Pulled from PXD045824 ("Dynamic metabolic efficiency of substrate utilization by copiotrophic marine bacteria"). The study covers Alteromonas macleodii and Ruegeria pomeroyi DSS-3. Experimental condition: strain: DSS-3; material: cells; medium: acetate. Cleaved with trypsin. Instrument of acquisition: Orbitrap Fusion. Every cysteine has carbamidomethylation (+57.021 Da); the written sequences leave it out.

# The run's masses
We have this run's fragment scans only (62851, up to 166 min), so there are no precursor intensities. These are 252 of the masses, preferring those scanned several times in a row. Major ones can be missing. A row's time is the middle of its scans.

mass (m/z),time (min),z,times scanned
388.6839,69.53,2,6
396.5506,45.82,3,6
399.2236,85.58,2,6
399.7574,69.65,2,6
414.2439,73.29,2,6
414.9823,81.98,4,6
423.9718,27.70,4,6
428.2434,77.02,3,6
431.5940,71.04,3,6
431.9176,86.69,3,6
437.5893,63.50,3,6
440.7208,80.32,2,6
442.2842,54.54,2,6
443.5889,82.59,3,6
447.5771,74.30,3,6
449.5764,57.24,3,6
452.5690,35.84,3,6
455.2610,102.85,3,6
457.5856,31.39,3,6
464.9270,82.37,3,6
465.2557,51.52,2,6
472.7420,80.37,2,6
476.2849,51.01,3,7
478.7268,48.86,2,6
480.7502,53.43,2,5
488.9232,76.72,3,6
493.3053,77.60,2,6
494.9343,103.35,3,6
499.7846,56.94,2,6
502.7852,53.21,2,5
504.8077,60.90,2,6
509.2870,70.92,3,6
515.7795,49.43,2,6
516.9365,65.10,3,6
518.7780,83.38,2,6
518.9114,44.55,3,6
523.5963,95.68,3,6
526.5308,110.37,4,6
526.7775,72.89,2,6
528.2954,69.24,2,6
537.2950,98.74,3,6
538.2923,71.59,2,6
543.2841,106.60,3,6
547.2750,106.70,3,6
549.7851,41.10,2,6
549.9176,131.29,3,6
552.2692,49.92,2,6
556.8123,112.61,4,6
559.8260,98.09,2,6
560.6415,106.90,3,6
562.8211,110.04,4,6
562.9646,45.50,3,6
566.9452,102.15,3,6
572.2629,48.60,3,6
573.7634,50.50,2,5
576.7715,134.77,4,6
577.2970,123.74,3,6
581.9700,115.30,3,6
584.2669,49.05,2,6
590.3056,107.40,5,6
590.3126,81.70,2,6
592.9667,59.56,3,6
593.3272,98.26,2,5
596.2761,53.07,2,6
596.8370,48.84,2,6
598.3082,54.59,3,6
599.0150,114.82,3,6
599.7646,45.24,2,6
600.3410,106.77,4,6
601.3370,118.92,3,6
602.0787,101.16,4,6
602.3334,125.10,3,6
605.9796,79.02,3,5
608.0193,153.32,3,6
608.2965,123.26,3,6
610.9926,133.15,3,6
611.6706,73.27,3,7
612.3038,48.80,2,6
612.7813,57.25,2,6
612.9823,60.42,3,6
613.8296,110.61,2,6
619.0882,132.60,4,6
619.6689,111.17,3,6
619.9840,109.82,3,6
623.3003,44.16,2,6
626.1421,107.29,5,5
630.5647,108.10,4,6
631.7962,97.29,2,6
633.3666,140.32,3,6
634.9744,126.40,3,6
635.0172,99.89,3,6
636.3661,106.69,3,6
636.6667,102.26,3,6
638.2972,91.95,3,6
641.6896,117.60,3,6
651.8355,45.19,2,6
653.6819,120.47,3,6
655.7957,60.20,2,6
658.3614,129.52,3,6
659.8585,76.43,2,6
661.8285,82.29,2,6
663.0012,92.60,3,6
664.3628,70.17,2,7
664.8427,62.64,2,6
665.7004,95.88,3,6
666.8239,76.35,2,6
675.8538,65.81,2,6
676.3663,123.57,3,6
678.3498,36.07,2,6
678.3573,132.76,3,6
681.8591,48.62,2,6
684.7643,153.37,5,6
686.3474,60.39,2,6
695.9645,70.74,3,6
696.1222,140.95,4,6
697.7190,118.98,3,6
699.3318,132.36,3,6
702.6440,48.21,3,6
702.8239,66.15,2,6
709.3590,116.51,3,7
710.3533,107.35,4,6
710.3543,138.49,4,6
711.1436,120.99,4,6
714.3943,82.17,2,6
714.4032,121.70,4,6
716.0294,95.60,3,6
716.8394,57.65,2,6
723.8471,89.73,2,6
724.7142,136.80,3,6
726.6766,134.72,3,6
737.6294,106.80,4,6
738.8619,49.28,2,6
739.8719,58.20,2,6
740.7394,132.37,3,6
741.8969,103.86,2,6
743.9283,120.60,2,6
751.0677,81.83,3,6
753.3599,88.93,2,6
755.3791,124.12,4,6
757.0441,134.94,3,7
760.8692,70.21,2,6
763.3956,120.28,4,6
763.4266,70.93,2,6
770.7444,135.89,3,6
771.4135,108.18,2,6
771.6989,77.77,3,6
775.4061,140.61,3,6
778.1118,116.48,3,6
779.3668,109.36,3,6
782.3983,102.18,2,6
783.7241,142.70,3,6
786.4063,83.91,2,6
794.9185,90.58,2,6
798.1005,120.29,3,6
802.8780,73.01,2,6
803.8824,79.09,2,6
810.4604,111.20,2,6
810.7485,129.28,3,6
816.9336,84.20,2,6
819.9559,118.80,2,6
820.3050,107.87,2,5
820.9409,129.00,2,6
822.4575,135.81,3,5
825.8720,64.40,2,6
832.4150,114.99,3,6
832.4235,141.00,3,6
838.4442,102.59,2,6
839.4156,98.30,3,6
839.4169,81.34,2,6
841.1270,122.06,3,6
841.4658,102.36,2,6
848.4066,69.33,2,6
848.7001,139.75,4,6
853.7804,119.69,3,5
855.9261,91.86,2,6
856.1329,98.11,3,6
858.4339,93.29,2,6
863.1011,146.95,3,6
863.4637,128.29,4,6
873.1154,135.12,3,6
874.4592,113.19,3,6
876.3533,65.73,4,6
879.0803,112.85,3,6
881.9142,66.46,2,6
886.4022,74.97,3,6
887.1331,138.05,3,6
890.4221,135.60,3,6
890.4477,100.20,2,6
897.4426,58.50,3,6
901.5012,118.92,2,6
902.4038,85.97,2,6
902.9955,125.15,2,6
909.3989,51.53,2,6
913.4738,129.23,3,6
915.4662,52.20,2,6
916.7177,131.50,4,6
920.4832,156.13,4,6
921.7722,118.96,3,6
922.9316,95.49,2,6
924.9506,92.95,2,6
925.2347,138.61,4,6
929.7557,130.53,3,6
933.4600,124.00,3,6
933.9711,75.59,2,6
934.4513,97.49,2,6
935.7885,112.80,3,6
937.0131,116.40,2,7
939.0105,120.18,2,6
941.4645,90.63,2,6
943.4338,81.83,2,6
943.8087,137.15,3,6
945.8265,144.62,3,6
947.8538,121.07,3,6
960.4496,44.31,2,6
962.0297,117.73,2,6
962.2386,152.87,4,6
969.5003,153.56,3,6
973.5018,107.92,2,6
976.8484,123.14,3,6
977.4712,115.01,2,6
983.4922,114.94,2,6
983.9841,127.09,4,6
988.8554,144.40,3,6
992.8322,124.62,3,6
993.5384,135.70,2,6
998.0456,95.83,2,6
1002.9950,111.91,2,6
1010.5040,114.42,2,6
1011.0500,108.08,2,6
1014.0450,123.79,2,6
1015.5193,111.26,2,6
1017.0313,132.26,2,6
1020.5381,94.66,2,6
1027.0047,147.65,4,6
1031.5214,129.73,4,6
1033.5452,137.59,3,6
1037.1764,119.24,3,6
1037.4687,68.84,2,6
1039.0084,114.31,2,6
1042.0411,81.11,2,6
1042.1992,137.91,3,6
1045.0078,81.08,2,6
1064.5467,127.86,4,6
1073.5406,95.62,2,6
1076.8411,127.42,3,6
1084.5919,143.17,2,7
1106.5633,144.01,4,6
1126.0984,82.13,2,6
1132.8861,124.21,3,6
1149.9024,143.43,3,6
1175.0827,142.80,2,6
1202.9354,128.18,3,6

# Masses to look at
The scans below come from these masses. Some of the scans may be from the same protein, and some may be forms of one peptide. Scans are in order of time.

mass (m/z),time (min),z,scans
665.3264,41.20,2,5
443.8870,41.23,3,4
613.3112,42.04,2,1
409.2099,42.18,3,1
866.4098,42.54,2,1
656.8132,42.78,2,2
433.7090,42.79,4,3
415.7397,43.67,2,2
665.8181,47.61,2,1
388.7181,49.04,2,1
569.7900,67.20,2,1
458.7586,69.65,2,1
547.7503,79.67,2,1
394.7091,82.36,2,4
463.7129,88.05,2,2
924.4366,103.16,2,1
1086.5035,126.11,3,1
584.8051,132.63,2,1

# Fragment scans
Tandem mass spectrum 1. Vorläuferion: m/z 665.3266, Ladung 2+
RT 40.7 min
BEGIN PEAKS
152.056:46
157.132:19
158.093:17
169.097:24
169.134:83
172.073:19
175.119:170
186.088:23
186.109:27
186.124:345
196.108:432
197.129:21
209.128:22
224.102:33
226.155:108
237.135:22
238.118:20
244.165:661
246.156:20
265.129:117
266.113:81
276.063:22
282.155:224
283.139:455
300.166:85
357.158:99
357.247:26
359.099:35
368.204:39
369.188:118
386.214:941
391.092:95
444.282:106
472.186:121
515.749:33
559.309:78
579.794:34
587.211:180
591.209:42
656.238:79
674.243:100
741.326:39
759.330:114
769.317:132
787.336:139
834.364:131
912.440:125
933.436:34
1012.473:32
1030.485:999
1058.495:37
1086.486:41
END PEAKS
Assignments: int PV-CO at 169.134; b2+ at 172.073; int GK at 186.124; int PV at 197.129; y2-H2O+ at 226.155; y2+ at 244.165; int CD at 276.063; b3-H2O+ at 282.155; b3-NH3+ at 283.139; b3+ at 300.166; int PVC at 357.158; y3+ at 357.247; int CDD at 391.092; y4+ at 444.282; int PVCD at 472.186; y9++ at 515.749; y5+ at 559.309; y10++ at 579.794; int PVCDD at 587.211; int PVCDDS at 674.243; y7+ at 834.364; y8+ at 933.436; y9-H2O+ at 1012.473; y9+ at 1030.485; a10+ at 1058.495; b10+ at 1086.486
Proposed sequence: NGKPVCDDSLPK
Posterior probability: 99%

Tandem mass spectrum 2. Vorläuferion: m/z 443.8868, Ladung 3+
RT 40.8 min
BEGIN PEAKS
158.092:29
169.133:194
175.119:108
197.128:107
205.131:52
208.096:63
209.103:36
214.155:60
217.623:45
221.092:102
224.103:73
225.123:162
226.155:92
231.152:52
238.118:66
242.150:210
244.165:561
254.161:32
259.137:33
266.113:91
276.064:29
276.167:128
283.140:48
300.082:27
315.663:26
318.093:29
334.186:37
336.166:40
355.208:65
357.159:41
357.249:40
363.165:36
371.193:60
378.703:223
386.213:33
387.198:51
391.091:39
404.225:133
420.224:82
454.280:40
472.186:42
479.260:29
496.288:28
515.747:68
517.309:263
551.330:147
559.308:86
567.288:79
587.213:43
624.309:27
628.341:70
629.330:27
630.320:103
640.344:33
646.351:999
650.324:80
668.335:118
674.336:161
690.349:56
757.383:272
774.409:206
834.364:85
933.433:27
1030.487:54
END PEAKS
Same neutral mass as scan 1, at another charge and at about the same time. The peaks in common include that scan's y2+, y3+, y5+, y7+, y8+, y9+ and y9++.
Assignments: y2-H2O+ at 226.155; y2+ at 244.165; b3-NH3+ at 283.140; y3+ at 357.249; b5-NH3+ at 479.260; b5+ at 496.288; y9++ at 515.747; y5+ at 559.308; y6+ at 674.336; y7+ at 834.364; y8+ at 933.433; y9+ at 1030.487
Proposed sequence: NGKPVCDDSLPK
Posterior probability: 99%

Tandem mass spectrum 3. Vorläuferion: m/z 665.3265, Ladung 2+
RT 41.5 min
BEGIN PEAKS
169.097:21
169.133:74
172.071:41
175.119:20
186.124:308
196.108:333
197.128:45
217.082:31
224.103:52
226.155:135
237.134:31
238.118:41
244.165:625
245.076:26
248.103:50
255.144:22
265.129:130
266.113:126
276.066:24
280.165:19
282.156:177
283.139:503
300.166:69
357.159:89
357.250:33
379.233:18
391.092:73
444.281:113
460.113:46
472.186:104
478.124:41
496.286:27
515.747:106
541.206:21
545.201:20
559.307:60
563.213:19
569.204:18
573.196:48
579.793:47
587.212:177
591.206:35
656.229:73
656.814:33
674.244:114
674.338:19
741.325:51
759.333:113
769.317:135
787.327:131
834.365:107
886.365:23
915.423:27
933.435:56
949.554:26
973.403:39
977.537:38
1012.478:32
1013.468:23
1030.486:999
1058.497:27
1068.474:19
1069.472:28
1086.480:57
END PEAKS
Same neutral mass as scan 2, at another charge. Recurring here: that scan's y2+, y3+, y5+, y6+, y7+, y8+, y9+ and y9++.
Assignments: int PV-CO at 169.133; b2+ at 172.071; int GK at 186.124; int PV at 197.128; y2-H2O+ at 226.155; y2+ at 244.165; int CD at 276.066; b3-H2O+ at 282.156; b3-NH3+ at 283.139; b3+ at 300.166; int PVC at 357.159; y3+ at 357.250; int CDD at 391.092; y4+ at 444.281; int PVCD at 472.186; int CDDS at 478.124; b5+ at 496.286; y9++ at 515.747; y5+ at 559.307; y10++ at 579.793; int PVCDD at 587.212; p-NH3++ at 656.814; int PVCDDS at 674.244; y6+ at 674.338; y7+ at 834.365; b8+ at 886.365; y8-H2O+ at 915.423; y8+ at 933.435; b9+ at 973.403; y9-H2O+ at 1012.478; y9-NH3+ at 1013.468; y9+ at 1030.486; a10+ at 1058.497; b10-H2O+ at 1068.474; b10+ at 1086.480
Proposed sequence: NGKPVCDDSLPK
Posterior probability: 99%

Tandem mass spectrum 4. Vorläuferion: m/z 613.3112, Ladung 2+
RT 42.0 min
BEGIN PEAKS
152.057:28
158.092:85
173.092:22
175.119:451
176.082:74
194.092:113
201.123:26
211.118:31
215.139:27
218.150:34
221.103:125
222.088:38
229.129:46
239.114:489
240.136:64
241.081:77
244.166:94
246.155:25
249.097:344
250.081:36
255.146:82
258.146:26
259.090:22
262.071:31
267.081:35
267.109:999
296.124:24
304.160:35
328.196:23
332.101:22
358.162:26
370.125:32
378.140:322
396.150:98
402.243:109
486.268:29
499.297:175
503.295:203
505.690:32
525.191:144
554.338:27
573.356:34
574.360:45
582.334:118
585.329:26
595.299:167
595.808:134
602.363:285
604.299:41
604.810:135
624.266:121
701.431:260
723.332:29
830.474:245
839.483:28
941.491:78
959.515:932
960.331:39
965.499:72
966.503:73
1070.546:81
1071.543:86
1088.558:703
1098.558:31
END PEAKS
Assignments: y1-NH3+ at 158.092; y1+ at 175.119; int VT at 201.123; y2-NH3+ at 229.129; a2+ at 239.114; int VTG-H2O at 240.136; int EE-H2O at 241.081; y2+ at 246.155; b2-H2O+ at 249.097; int VTG at 258.146; int EE at 259.090; b2+ at 267.109; y3-NH3+ at 328.196; int EEV at 358.162; b3-H2O+ at 378.140; b3+ at 396.150; y4+ at 402.243; y5-NH3+ at 486.268; y5+ at 503.295; b4+ at 525.191; y6-NH3+ at 585.329; y6+ at 602.363; p-H2O++ at 604.299; b5+ at 624.266; y7+ at 701.431; b6+ at 723.332; y8+ at 830.474; y9+ at 959.515; y10-H2O+ at 1070.546; y10-NH3+ at 1071.543; y10+ at 1088.558
Proposed sequence: HEEEVVTGVAR
Posterior probability: 99%

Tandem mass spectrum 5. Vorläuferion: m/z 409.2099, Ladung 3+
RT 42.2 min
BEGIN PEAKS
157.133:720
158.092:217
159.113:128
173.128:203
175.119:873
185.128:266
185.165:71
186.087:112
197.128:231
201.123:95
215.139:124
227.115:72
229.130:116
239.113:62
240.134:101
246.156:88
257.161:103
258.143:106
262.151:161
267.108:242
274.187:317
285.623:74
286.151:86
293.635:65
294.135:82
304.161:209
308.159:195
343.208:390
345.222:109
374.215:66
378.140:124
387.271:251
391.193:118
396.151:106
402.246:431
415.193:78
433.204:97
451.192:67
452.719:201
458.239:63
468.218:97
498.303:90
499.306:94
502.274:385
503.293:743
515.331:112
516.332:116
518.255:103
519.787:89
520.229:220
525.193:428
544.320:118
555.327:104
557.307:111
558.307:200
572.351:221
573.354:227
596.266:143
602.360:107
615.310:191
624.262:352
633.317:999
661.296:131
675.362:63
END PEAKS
Same neutral mass as scan 4, in a different charge state and at about the same time. The peaks in common include that scan's b3+, b4+, b5+, y1+, y2+, y4+, y5+ and y6+.
Assignments: y1-NH3+ at 158.092; y1+ at 175.119; y2-NH3+ at 229.130; a2+ at 239.113; int VTG-H2O at 240.134; y2+ at 246.156; int VTG at 258.143; b2+ at 267.108; y3+ at 345.222; b3-H2O+ at 378.140; b3+ at 396.151; y4+ at 402.246; y5+ at 503.293; b4+ at 525.193; a5+ at 596.266; y6+ at 602.360; b5+ at 624.262
Proposed sequence: HEEEVVTGVAR
Posterior probability: 99%

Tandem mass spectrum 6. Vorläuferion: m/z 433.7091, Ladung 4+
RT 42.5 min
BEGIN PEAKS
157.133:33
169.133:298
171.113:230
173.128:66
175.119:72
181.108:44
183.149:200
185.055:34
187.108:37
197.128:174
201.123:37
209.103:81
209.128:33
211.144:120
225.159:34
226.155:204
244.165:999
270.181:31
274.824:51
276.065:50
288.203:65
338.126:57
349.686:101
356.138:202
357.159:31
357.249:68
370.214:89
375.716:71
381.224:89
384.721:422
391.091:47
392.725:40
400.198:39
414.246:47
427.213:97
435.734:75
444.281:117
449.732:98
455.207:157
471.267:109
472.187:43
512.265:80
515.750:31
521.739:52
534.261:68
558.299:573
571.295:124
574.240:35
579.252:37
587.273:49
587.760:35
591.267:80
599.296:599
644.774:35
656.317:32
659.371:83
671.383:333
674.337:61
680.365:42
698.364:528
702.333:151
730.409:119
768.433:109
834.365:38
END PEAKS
Compared with scan 1, the neutral mass is about 402.17 Da heavier. Recurring here: that scan's y2+, y3+, y4+, y7+ and y9++. Moved by the same mass: that scan's b2+ to 574.240 (b5+ here), b3+ to 702.333 (b6+ here).
Assignments: y2-H2O+ at 226.155; y2+ at 244.165; int PVC at 357.159; y3+ at 357.249; int CDD at 391.091; b7++ at 400.198; y4+ at 444.281; b8++ at 449.732; int PVCD at 472.187; y9++ at 515.750; y14+++ at 534.261; b5+ at 574.240; y11-H2O++ at 599.296; b11++ at 644.774; y6+ at 674.337; b6+ at 702.333; y7+ at 834.365
Proposed sequence: MDRNGKPVCDDSLPK
Posterior probability: 99%

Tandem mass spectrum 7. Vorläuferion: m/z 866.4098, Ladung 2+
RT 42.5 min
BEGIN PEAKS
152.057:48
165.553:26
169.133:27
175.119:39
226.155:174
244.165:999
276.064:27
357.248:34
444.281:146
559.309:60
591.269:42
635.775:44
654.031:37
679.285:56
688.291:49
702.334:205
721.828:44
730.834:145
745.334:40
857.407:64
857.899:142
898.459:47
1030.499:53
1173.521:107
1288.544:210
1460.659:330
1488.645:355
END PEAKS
Same neutral mass as scan 6, at another charge and at about the same time. Recurring here: scan 6's b6+, y2+, y3+ and y4+.
Assignments: y2-H2O+ at 226.155; y2+ at 244.165; int CD at 276.064; y3+ at 357.248; y4+ at 444.281; y5+ at 559.309; b11-H2O++ at 635.775; b12-H2O++ at 679.285; b12++ at 688.291; b6+ at 702.334; p-H2O++ at 857.407; p-NH3++ at 857.899; b8+ at 898.459; y9+ at 1030.499; b10+ at 1173.521; b11+ at 1288.544; a13+ at 1460.659; b13+ at 1488.645
Proposed sequence: MDRNGKPVCDDSLPK
Posterior probability: 90%

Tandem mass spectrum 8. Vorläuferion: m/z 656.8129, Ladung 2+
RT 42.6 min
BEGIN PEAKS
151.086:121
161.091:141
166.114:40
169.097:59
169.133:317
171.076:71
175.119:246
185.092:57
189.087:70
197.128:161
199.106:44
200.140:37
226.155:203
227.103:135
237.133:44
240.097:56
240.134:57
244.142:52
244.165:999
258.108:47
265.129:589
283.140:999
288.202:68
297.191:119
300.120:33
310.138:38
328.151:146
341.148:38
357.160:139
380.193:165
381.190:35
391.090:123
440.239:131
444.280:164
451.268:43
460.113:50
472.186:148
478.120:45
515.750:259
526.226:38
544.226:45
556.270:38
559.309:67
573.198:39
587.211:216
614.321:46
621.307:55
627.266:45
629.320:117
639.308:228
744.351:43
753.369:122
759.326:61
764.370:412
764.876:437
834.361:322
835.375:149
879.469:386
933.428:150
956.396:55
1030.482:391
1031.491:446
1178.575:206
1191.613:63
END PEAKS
Assignments: int PV-CO at 169.133; int PV at 197.128; y2-H2O+ at 226.155; y2+ at 244.165; b3-H2O+ at 265.129; b3+ at 283.140; int PVC at 357.160; b4+ at 380.193; int CDD at 391.090; y4+ at 444.280; int PVCD at 472.186; int CDDS at 478.120; y9++ at 515.750; b10-H2O++ at 526.226; y5+ at 559.309; int PVCDD at 587.211; y7+ at 834.361; y8+ at 933.428; y9+ at 1030.482; y9+ isotope at 1031.491
Proposed sequence: N[Ammonia-loss]GKPVCDDSLPK
Posterior probability: 50%

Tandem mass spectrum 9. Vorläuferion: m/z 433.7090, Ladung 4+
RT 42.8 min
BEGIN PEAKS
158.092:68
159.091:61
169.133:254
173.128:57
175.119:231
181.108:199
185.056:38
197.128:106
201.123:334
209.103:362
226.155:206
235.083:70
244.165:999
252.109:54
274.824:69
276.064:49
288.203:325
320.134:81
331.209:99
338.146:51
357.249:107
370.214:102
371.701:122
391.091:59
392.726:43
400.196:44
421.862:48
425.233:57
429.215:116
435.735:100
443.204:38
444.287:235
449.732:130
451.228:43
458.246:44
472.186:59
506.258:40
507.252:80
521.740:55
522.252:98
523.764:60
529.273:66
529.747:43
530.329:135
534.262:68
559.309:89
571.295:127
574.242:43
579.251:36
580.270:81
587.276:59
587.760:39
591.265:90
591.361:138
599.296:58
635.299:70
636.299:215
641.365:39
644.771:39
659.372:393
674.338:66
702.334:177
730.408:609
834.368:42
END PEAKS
Same precursor as scan 6 and at about the same time. Shared peaks include that scan's b8++, b11++, y2+, y3+, y4+, y6+, y7+ and y14+++.
Assignments: y2-H2O+ at 226.155; y2+ at 244.165; y3+ at 357.249; int CDD at 391.091; b7++ at 400.196; y4+ at 444.287; b8++ at 449.732; int PVCD at 472.186; b9++ at 529.747; y14+++ at 534.262; y5+ at 559.309; b5+ at 574.242; y11-H2O++ at 599.296; b11++ at 644.771; y6+ at 674.338; b6+ at 702.334; y7+ at 834.368
Proposed sequence: MDRNGKPVCDDSLPK
Posterior probability: 99%

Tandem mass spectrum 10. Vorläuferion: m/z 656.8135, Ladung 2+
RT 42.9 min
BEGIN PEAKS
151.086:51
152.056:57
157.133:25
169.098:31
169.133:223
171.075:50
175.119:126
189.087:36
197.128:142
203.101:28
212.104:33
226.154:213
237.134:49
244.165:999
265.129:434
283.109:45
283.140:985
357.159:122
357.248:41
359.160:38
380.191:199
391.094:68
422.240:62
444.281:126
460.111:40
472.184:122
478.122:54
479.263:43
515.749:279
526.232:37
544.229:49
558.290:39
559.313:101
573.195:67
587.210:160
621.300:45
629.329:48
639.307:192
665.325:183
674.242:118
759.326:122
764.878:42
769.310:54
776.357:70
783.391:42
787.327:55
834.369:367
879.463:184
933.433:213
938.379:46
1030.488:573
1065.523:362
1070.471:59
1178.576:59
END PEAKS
Against scan 3, the neutral mass is about 17.03 Da lighter. The peaks in common include scan 3's y2+, y3+, y4+, y5+, y7+, y8+, y9+ and y9++. Shifted by that mass: that scan's b3+ to 283.140, b5+ to 479.263.
Assignments: int PV-CO at 169.133; int PV at 197.128; y2-H2O+ at 226.154; y2+ at 244.165; b3-H2O+ at 265.129; b3+ at 283.140; int PVC at 357.159; y3+ at 357.248; b4+ at 380.191; int CDD at 391.094; y4+ at 444.281; int PVCD at 472.184; int CDDS at 478.122; b5+ at 479.263; y9++ at 515.749; b10-H2O++ at 526.232; y5+ at 559.313; int PVCDD at 587.210; int PVCDDS at 674.242; y7+ at 834.369; y8+ at 933.433; b9-H2O+ at 938.379; y9+ at 1030.488
Proposed sequence: N[Ammonia-loss]GKPVCDDSLPK
Posterior probability: 60%

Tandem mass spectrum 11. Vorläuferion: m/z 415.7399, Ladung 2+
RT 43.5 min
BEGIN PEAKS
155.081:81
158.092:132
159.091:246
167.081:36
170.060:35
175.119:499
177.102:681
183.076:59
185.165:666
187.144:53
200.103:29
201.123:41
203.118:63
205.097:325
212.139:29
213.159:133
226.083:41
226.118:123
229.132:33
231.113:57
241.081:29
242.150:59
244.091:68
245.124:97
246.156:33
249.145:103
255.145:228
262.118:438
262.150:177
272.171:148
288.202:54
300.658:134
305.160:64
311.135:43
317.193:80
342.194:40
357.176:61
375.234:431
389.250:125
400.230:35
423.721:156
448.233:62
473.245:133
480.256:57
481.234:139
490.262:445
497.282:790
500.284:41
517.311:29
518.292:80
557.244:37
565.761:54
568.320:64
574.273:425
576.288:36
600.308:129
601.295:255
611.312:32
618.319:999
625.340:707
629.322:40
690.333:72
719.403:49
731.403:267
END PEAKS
Assignments: y1-NH3+ at 158.092; y1+ at 175.119; a2+ at 185.165; int IS at 201.123; b2+ at 213.159; int LQ at 242.150; int QD at 244.091; y2-NH3+ at 245.124; y2+ at 262.150; y5-H2O++ at 300.658; int LQD at 357.176; y3+ at 375.234; y4+ at 490.262; y5-H2O+ at 600.308; y5-NH3+ at 601.295; y5+ at 618.319; y6+ at 731.403
Proposed sequence: VLQDISR
Posterior probability: 99%
Further peaks fit a co-eluting peptide: GFGAPQPR [z=2] - b2+ at 205.097; b3+ at 262.118; y2+ at 272.171; y3+ at 400.230; y4+ at 497.282; y5+ at 568.320; y6+ at 625.340

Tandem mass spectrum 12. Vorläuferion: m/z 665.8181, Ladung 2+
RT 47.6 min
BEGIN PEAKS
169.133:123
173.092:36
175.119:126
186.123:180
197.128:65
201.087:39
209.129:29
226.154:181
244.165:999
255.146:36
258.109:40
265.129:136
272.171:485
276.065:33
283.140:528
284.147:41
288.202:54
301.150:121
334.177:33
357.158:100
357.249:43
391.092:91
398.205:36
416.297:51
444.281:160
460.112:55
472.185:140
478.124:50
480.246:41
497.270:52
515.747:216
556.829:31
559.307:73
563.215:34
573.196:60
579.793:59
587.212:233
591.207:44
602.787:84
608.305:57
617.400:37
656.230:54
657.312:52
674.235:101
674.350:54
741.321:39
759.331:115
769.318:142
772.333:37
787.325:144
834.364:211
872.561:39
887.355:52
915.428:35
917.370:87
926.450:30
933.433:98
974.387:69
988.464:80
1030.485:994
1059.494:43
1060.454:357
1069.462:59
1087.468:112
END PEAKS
Relative to scan 1, the neutral mass is about 0.98 Da heavier. Shared peaks include scan 1's y3+, y4+, y5+, y7+, y8+, y9+, y9++ and y10++. Moved by the same mass: scan 1's b3+ to 301.150, b10+ to 1087.468.
Assignments: int PV-CO at 169.133; int GK at 186.123; int PV at 197.128; y2-H2O+ at 226.154; y2+ at 244.165; int CD at 276.065; b3-H2O+ at 283.140; b3+ at 301.150; int PVC at 357.158; y3+ at 357.249; int CDD at 391.092; b4+ at 398.205; y4+ at 444.281; int PVCD at 472.185; int CDDS at 478.124; b5-NH3+ at 480.246; b5+ at 497.270; y9++ at 515.747; y5+ at 559.307; y10++ at 579.793; int PVCDD at 587.212; y11++ at 608.305; b7+ at 772.333; y7+ at 834.364; b8+ at 887.355; y8-H2O+ at 915.428; y8+ at 933.433; b9+ at 974.387; y9+ at 1030.485; b10-H2O+ at 1069.462; b10+ at 1087.468
Proposed sequence: N[Deamidated]GKPVCDDSLPK
Posterior probability: 99%

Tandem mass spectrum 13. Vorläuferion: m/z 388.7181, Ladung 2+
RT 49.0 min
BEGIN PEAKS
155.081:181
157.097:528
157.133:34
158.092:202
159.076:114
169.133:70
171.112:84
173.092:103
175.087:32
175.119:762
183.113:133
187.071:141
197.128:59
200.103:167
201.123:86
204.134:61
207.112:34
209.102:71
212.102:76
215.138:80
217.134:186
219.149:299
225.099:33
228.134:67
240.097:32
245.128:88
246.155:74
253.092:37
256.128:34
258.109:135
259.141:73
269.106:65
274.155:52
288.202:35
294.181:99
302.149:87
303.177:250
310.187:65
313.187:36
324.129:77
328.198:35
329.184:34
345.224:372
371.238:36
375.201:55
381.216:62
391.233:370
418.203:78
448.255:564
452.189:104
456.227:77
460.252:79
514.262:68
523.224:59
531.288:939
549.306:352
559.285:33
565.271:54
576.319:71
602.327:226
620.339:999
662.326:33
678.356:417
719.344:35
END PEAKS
Assignments: int GP at 155.081; b2+ at 157.097; int TG at 159.076; int VA at 171.112; int AT at 173.092; int PF-CO at 217.134; b3+ at 228.134; int PF at 245.128; int TGP at 256.128; y2+ at 294.181; int GPF at 302.149; b4+ at 329.184; y3+ at 391.233; y4+ at 448.255; y5-H2O+ at 531.288; y5+ at 549.306; y6-H2O+ at 602.327; y6+ at 620.339
Proposed sequence: GVATGPFK
Posterior probability: 99%

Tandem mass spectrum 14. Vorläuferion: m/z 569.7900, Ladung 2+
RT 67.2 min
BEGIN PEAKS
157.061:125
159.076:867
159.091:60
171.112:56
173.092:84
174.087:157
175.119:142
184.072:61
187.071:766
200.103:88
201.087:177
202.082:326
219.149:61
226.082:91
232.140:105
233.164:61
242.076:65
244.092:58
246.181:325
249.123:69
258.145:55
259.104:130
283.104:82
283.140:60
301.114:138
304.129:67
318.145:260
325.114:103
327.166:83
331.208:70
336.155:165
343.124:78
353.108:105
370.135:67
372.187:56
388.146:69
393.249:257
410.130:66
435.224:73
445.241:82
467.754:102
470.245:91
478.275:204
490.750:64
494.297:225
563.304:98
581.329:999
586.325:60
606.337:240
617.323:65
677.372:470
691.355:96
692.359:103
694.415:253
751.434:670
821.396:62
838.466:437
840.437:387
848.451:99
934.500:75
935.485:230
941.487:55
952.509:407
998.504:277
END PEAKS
Assignments: a2+ at 159.076; int GI at 171.112; int NS-CO at 174.087; int NS-H2O at 184.072; b2+ at 187.071; int NS at 202.082; int EN-H2O at 226.082; int EN at 244.092; y2+ at 246.181; int TF at 249.123; int SGI at 258.145; int NSG at 259.104; b3-H2O+ at 283.104; b3+ at 301.114; int STF-H2O at 318.145; int STF at 336.155; b4-H2O+ at 370.135; int NSGI at 372.187; b4+ at 388.146; y3+ at 393.249; int STFV at 435.224; y9-H2O++ at 467.754; y4+ at 494.297; y5+ at 581.329; y6+ at 694.415; y7+ at 751.434; y8+ at 838.466; y9-H2O+ at 934.500; y9-NH3+ at 935.485; y9+ at 952.509
Proposed sequence: GENSGISTFVK
Posterior probability: 99%

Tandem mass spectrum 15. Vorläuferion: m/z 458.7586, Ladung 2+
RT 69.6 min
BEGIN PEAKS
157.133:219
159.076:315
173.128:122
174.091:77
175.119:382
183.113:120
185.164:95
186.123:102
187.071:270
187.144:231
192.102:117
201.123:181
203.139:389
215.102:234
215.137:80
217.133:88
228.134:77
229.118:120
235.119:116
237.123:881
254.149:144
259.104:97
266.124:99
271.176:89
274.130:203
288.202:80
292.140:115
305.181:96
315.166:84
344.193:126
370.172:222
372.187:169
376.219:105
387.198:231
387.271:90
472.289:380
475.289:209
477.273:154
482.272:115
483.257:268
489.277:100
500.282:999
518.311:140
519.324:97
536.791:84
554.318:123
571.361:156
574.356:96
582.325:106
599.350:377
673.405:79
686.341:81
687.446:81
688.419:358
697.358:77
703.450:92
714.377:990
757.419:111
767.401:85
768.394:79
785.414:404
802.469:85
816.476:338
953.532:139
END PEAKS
Assignments: b2+ at 186.123; y2+ at 203.139; int GSN at 259.104; int SNI at 315.166; b4-NH3+ at 370.172; int GSNI at 372.187; b4+ at 387.198; a5+ at 472.289; b5-H2O+ at 482.272; b5-NH3+ at 483.257; b5+ at 500.282; b6-NH3+ at 582.325; b6+ at 599.350; b7+ at 714.377; a8+ at 757.419; b8-H2O+ at 767.401; b8-NH3+ at 768.394; b8+ at 785.414
Proposed sequence: KGSNIVDAI
Posterior probability: 99%
Further peaks fit a co-eluting peptide: TYGPHQGLMVIR [z=3] - y1+ at 175.119; y2+ at 288.202; y3+ at 387.271; y4+ at 518.311; y6+ at 688.419; y7+ at 816.476; y8+ at 953.532

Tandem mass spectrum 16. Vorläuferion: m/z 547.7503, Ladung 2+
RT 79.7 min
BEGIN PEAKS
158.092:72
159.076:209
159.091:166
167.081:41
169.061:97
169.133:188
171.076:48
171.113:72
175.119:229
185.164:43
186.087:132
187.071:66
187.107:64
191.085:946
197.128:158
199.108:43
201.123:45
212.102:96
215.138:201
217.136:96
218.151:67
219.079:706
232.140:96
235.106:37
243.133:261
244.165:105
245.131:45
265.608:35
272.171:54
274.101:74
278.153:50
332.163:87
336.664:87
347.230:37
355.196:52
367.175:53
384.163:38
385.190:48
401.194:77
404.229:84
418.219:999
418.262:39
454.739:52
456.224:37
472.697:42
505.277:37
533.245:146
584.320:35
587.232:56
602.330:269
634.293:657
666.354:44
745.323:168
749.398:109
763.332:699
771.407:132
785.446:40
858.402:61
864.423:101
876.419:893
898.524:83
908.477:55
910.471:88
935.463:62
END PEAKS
Assignments: y1-NH3+ at 158.092; immonium W at 159.091; y1+ at 175.119; a2+ at 191.085; int LE-CO at 215.138; int ML-CO at 217.136; b2+ at 219.079; y2+ at 232.140; int LE at 243.133; int ML at 245.131; b3+ at 332.163; y3-NH3+ at 401.194; y3+ at 418.219; y4+ at 533.245; y5+ at 634.293; y6-H2O+ at 745.323; y6+ at 763.332; y7-H2O+ at 858.402; y7+ at 876.419
Proposed sequence: SMLETDWGR
Posterior probability: 99%

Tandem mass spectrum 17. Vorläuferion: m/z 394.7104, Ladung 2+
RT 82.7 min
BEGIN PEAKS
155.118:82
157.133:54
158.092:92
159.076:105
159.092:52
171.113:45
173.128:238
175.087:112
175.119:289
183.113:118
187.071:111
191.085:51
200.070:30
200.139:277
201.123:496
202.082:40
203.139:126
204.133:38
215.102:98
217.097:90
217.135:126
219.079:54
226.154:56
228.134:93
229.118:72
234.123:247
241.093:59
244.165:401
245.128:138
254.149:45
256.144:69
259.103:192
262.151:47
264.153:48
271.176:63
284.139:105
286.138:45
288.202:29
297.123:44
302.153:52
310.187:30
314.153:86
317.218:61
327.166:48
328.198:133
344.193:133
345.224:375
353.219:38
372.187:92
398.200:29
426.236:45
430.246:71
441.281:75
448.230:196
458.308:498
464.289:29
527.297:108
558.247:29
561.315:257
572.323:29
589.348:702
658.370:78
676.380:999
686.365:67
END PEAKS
Relative to scan 15, this peptide measures about 128.10 Da lighter. The peaks in common include that scan's y2+. Shifted by that mass: scan 15's b4+ to 259.103 (b3+ here), b5+ to 372.187 (b4+ here).
Assignments: y2+ at 203.139; b3-H2O+ at 241.093; b3+ at 259.103; a4+ at 344.193; b4+ at 372.187
Proposed sequence: GSNIVDAI
Posterior probability: 90%
Further peaks fit a co-eluting peptide: LSMLGLR [z=2] - y1+ at 175.119; b2+ at 201.123; y2+ at 288.202; y3+ at 345.224; y4+ at 458.308; y5+ at 589.348; y6+ at 676.380

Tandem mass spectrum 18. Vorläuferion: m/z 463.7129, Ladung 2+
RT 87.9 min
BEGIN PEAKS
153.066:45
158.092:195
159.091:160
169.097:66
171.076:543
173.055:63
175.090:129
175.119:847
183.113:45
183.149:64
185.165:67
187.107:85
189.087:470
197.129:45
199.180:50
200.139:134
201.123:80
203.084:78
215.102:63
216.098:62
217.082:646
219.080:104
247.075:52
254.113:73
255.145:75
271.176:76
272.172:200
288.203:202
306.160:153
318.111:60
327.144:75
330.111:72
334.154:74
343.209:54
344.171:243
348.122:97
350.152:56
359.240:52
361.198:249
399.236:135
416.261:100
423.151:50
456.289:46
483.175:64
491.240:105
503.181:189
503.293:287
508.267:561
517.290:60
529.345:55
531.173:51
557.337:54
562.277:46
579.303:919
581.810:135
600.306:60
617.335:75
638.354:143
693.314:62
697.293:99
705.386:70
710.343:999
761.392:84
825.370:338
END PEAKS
Assignments: y1-NH3+ at 158.092; immonium W at 159.091; int MA-CO at 175.090; y1+ at 175.119; a2+ at 189.087; int MA at 203.084; b2+ at 217.082; int DM-CO at 219.080; int DM at 247.075; int FW-CO at 306.160; int DMA at 318.111; b3-H2O+ at 330.111; int FW at 334.154; y2-NH3+ at 344.171; b3+ at 348.122; int MAF at 350.152; y2+ at 361.198; y3-NH3+ at 491.240; y3+ at 508.267; y4-NH3+ at 562.277; y4+ at 579.303; y5-NH3+ at 693.314; y5+ at 710.343; y6+ at 825.370
Proposed sequence: TDMAFWR
Posterior probability: 99%

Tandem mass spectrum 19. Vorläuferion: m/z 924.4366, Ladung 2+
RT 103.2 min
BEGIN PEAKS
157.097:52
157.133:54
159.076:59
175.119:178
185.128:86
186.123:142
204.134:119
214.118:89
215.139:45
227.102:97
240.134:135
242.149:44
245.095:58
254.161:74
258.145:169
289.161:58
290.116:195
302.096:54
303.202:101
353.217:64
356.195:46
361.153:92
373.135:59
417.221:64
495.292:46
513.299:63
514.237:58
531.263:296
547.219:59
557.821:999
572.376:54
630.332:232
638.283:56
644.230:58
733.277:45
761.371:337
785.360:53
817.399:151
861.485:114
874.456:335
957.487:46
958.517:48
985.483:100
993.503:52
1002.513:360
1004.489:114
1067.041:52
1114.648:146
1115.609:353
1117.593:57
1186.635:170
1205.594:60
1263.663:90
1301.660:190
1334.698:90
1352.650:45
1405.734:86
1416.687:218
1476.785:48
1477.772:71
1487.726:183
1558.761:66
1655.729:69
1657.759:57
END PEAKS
Assignments: int AL-CO at 157.133; b2+ at 159.076; y1+ at 175.119; int AL at 185.128; int VN-CO at 186.123; int VN at 214.118; int LQ at 242.149; y2+ at 289.161; b3+ at 290.116; int ADD at 302.096; b4+ at 361.153; int AADD at 373.135; y3+ at 417.221; y4-NH3+ at 514.237; y4+ at 531.263; b6+ at 547.219; y5+ at 630.332; b7-H2O+ at 644.230; b8+ at 733.277; y6+ at 761.371; y7+ at 874.456; y8-NH3+ at 985.483; y8+ at 1002.513; y10+ at 1186.635; y11+ at 1301.660; y12+ at 1416.687; y13+ at 1487.726; y14+ at 1558.761
Proposed sequence: TGMAADDALQLMVNQNR
Posterior probability: 99%
Further peaks fit a co-eluting peptide: GVTLAAASTMEKDLGVVGK [z=2] - b2+ at 157.097; y2+ at 204.134; b3+ at 258.145; y3+ at 303.202; b6+ at 513.299; y6+ at 572.376; y12+ at 1263.663; y13+ at 1334.698; y14+ at 1405.734

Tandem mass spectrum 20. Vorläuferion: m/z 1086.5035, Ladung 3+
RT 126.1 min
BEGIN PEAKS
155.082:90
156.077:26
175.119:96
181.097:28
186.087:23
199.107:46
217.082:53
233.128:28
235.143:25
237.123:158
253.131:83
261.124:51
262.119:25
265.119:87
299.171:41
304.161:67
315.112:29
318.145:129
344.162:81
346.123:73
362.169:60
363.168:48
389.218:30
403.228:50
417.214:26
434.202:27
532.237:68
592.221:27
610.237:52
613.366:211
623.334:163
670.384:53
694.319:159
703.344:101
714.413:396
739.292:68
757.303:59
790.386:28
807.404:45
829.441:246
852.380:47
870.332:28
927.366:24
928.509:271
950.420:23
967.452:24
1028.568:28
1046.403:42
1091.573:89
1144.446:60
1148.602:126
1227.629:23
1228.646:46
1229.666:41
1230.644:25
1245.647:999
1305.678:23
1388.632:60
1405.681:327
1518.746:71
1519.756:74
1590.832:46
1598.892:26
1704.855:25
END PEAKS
Assignments: int PG at 155.082; y1+ at 175.119; int TP-H2O at 181.097; int NA at 186.087; int TP at 199.107; int SE at 217.082; int PY-CO at 233.128; a2+ at 237.123; int PY at 261.124; int FN at 262.119; b2+ at 265.119; int NAL at 299.171; y2+ at 304.161; int CPG at 315.112; int PGY at 318.145; int TPY-H2O at 344.162; int SEE at 346.123; int TPY at 362.169; int TFN at 363.168; y3+ at 403.228; int PGYV at 417.214; int TFNA at 434.202; int PGYVD at 532.237; b5-H2O+ at 592.221; b5+ at 610.237; y5+ at 613.366; y11++ at 623.334; int PYTFNA at 694.319; y12++ at 703.344; y6+ at 714.413; b6-H2O+ at 739.292; b6+ at 757.303; y7+ at 829.441; b7-H2O+ at 870.332; b8-H2O+ at 927.366; y8+ at 928.509; b9+ at 1046.403; y9+ at 1091.573; y10+ at 1148.602; y11-H2O+ at 1227.629; y11+ at 1245.647; y12+ at 1405.681; y13+ at 1518.746; y13+ isotope at 1519.756
Proposed sequence: TYSEEFMGTPYTFNALCPGYVDTPIVER
Posterior probability: 90%

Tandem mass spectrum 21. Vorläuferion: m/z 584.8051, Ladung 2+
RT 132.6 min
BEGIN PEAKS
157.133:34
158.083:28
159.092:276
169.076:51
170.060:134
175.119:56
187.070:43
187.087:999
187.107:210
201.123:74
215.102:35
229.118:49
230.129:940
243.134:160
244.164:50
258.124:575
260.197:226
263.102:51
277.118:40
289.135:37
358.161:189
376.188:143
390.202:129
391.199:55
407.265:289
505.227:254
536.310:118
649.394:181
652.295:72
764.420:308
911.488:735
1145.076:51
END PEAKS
Assignments: immonium W at 159.092; int DL-CO at 201.123; int DL at 229.118; a2+ at 230.129; int LE at 243.134; b2+ at 258.124; y2+ at 260.197; int FD at 263.102; int EF at 277.118; int DLE at 358.161; int FDL at 376.188; int LEF at 390.202; y3+ at 407.265; int FDLE at 505.227; y4+ at 536.310; y5+ at 649.394; y6+ at 764.420; y7+ at 911.488
Proposed sequence: AWFDLEFLK
Posterior probability: 99%

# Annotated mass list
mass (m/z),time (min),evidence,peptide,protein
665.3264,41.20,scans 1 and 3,NGKPVCDDSLPK,"Lipoprotein, putative (Q5LLK4)"
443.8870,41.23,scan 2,NGKPVCDDSLPK,"Lipoprotein, putative (Q5LLK4)"
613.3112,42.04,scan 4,HEEEVVTGVAR,bdh-2
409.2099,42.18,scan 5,HEEEVVTGVAR,bdh-2
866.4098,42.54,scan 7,MDRNGKPVCDDSLPK,"Lipoprotein, putative (Q5LLK4)"
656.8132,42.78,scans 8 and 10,N[Ammonia-loss]GKPVCDDSLPK (uncertain),"Lipoprotein, putative (Q5LLK4), if the peptide is right"
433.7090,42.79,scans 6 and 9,MDRNGKPVCDDSLPK,"Lipoprotein, putative (Q5LLK4)"
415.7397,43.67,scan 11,VLQDISR,Methyltransferase FkbM domain-containing protein (Q5LSP0)
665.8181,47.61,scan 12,N[Deamidated]GKPVCDDSLPK,"Lipoprotein, putative (Q5LLK4)"
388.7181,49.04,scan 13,GVATGPFK,"Lipoprotein, putative (Q5LLK4)"
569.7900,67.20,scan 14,GENSGISTFVK,Methyltransferase FkbM domain-containing protein (Q5LSP0)
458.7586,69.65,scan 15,KGSNIVDAI,"Lipoprotein, putative (Q5LLK4)"
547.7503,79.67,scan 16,SMLETDWGR,bdh-2
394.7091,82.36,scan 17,GSNIVDAI,"Lipoprotein, putative (Q5LLK4)"
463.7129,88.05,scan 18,TDMAFWR,bdh-2
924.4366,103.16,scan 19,TGMAADDALQLMVNQNR,bdh-2
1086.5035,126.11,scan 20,TYSEEFMGTPYTFNALCPGYVDTPIVER,bdh-2
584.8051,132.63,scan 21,AWFDLEFLK,Methyltransferase FkbM domain-containing protein (Q5LSP0)

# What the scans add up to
- Scans 1, 2, 3, 6, 7, 9, 12, 13, 15 and 17: 5 peptides of Lipoprotein, putative (SPOA0005, Q5LLK4). These scans cover residues 66-97 of its 97 residues. Scans 8 and 10 may belong here too.
- Scans 4, 5, 16, 18, 19 and 20: 5 peptides of D-beta-hydroxybutyrate dehydrogenase (bdh-2, Q5LPM5). These scans cover residues 59-69, 95-101, 121-129, 161-188 and 197-213 of its 250 residues.
- Scans 11, 14 and 21: 3 peptides of Methyltransferase FkbM domain-containing protein (SPO1725, Q5LSP0). These scans cover residues 25-33, 139-149 and 232-238 of its 247 residues.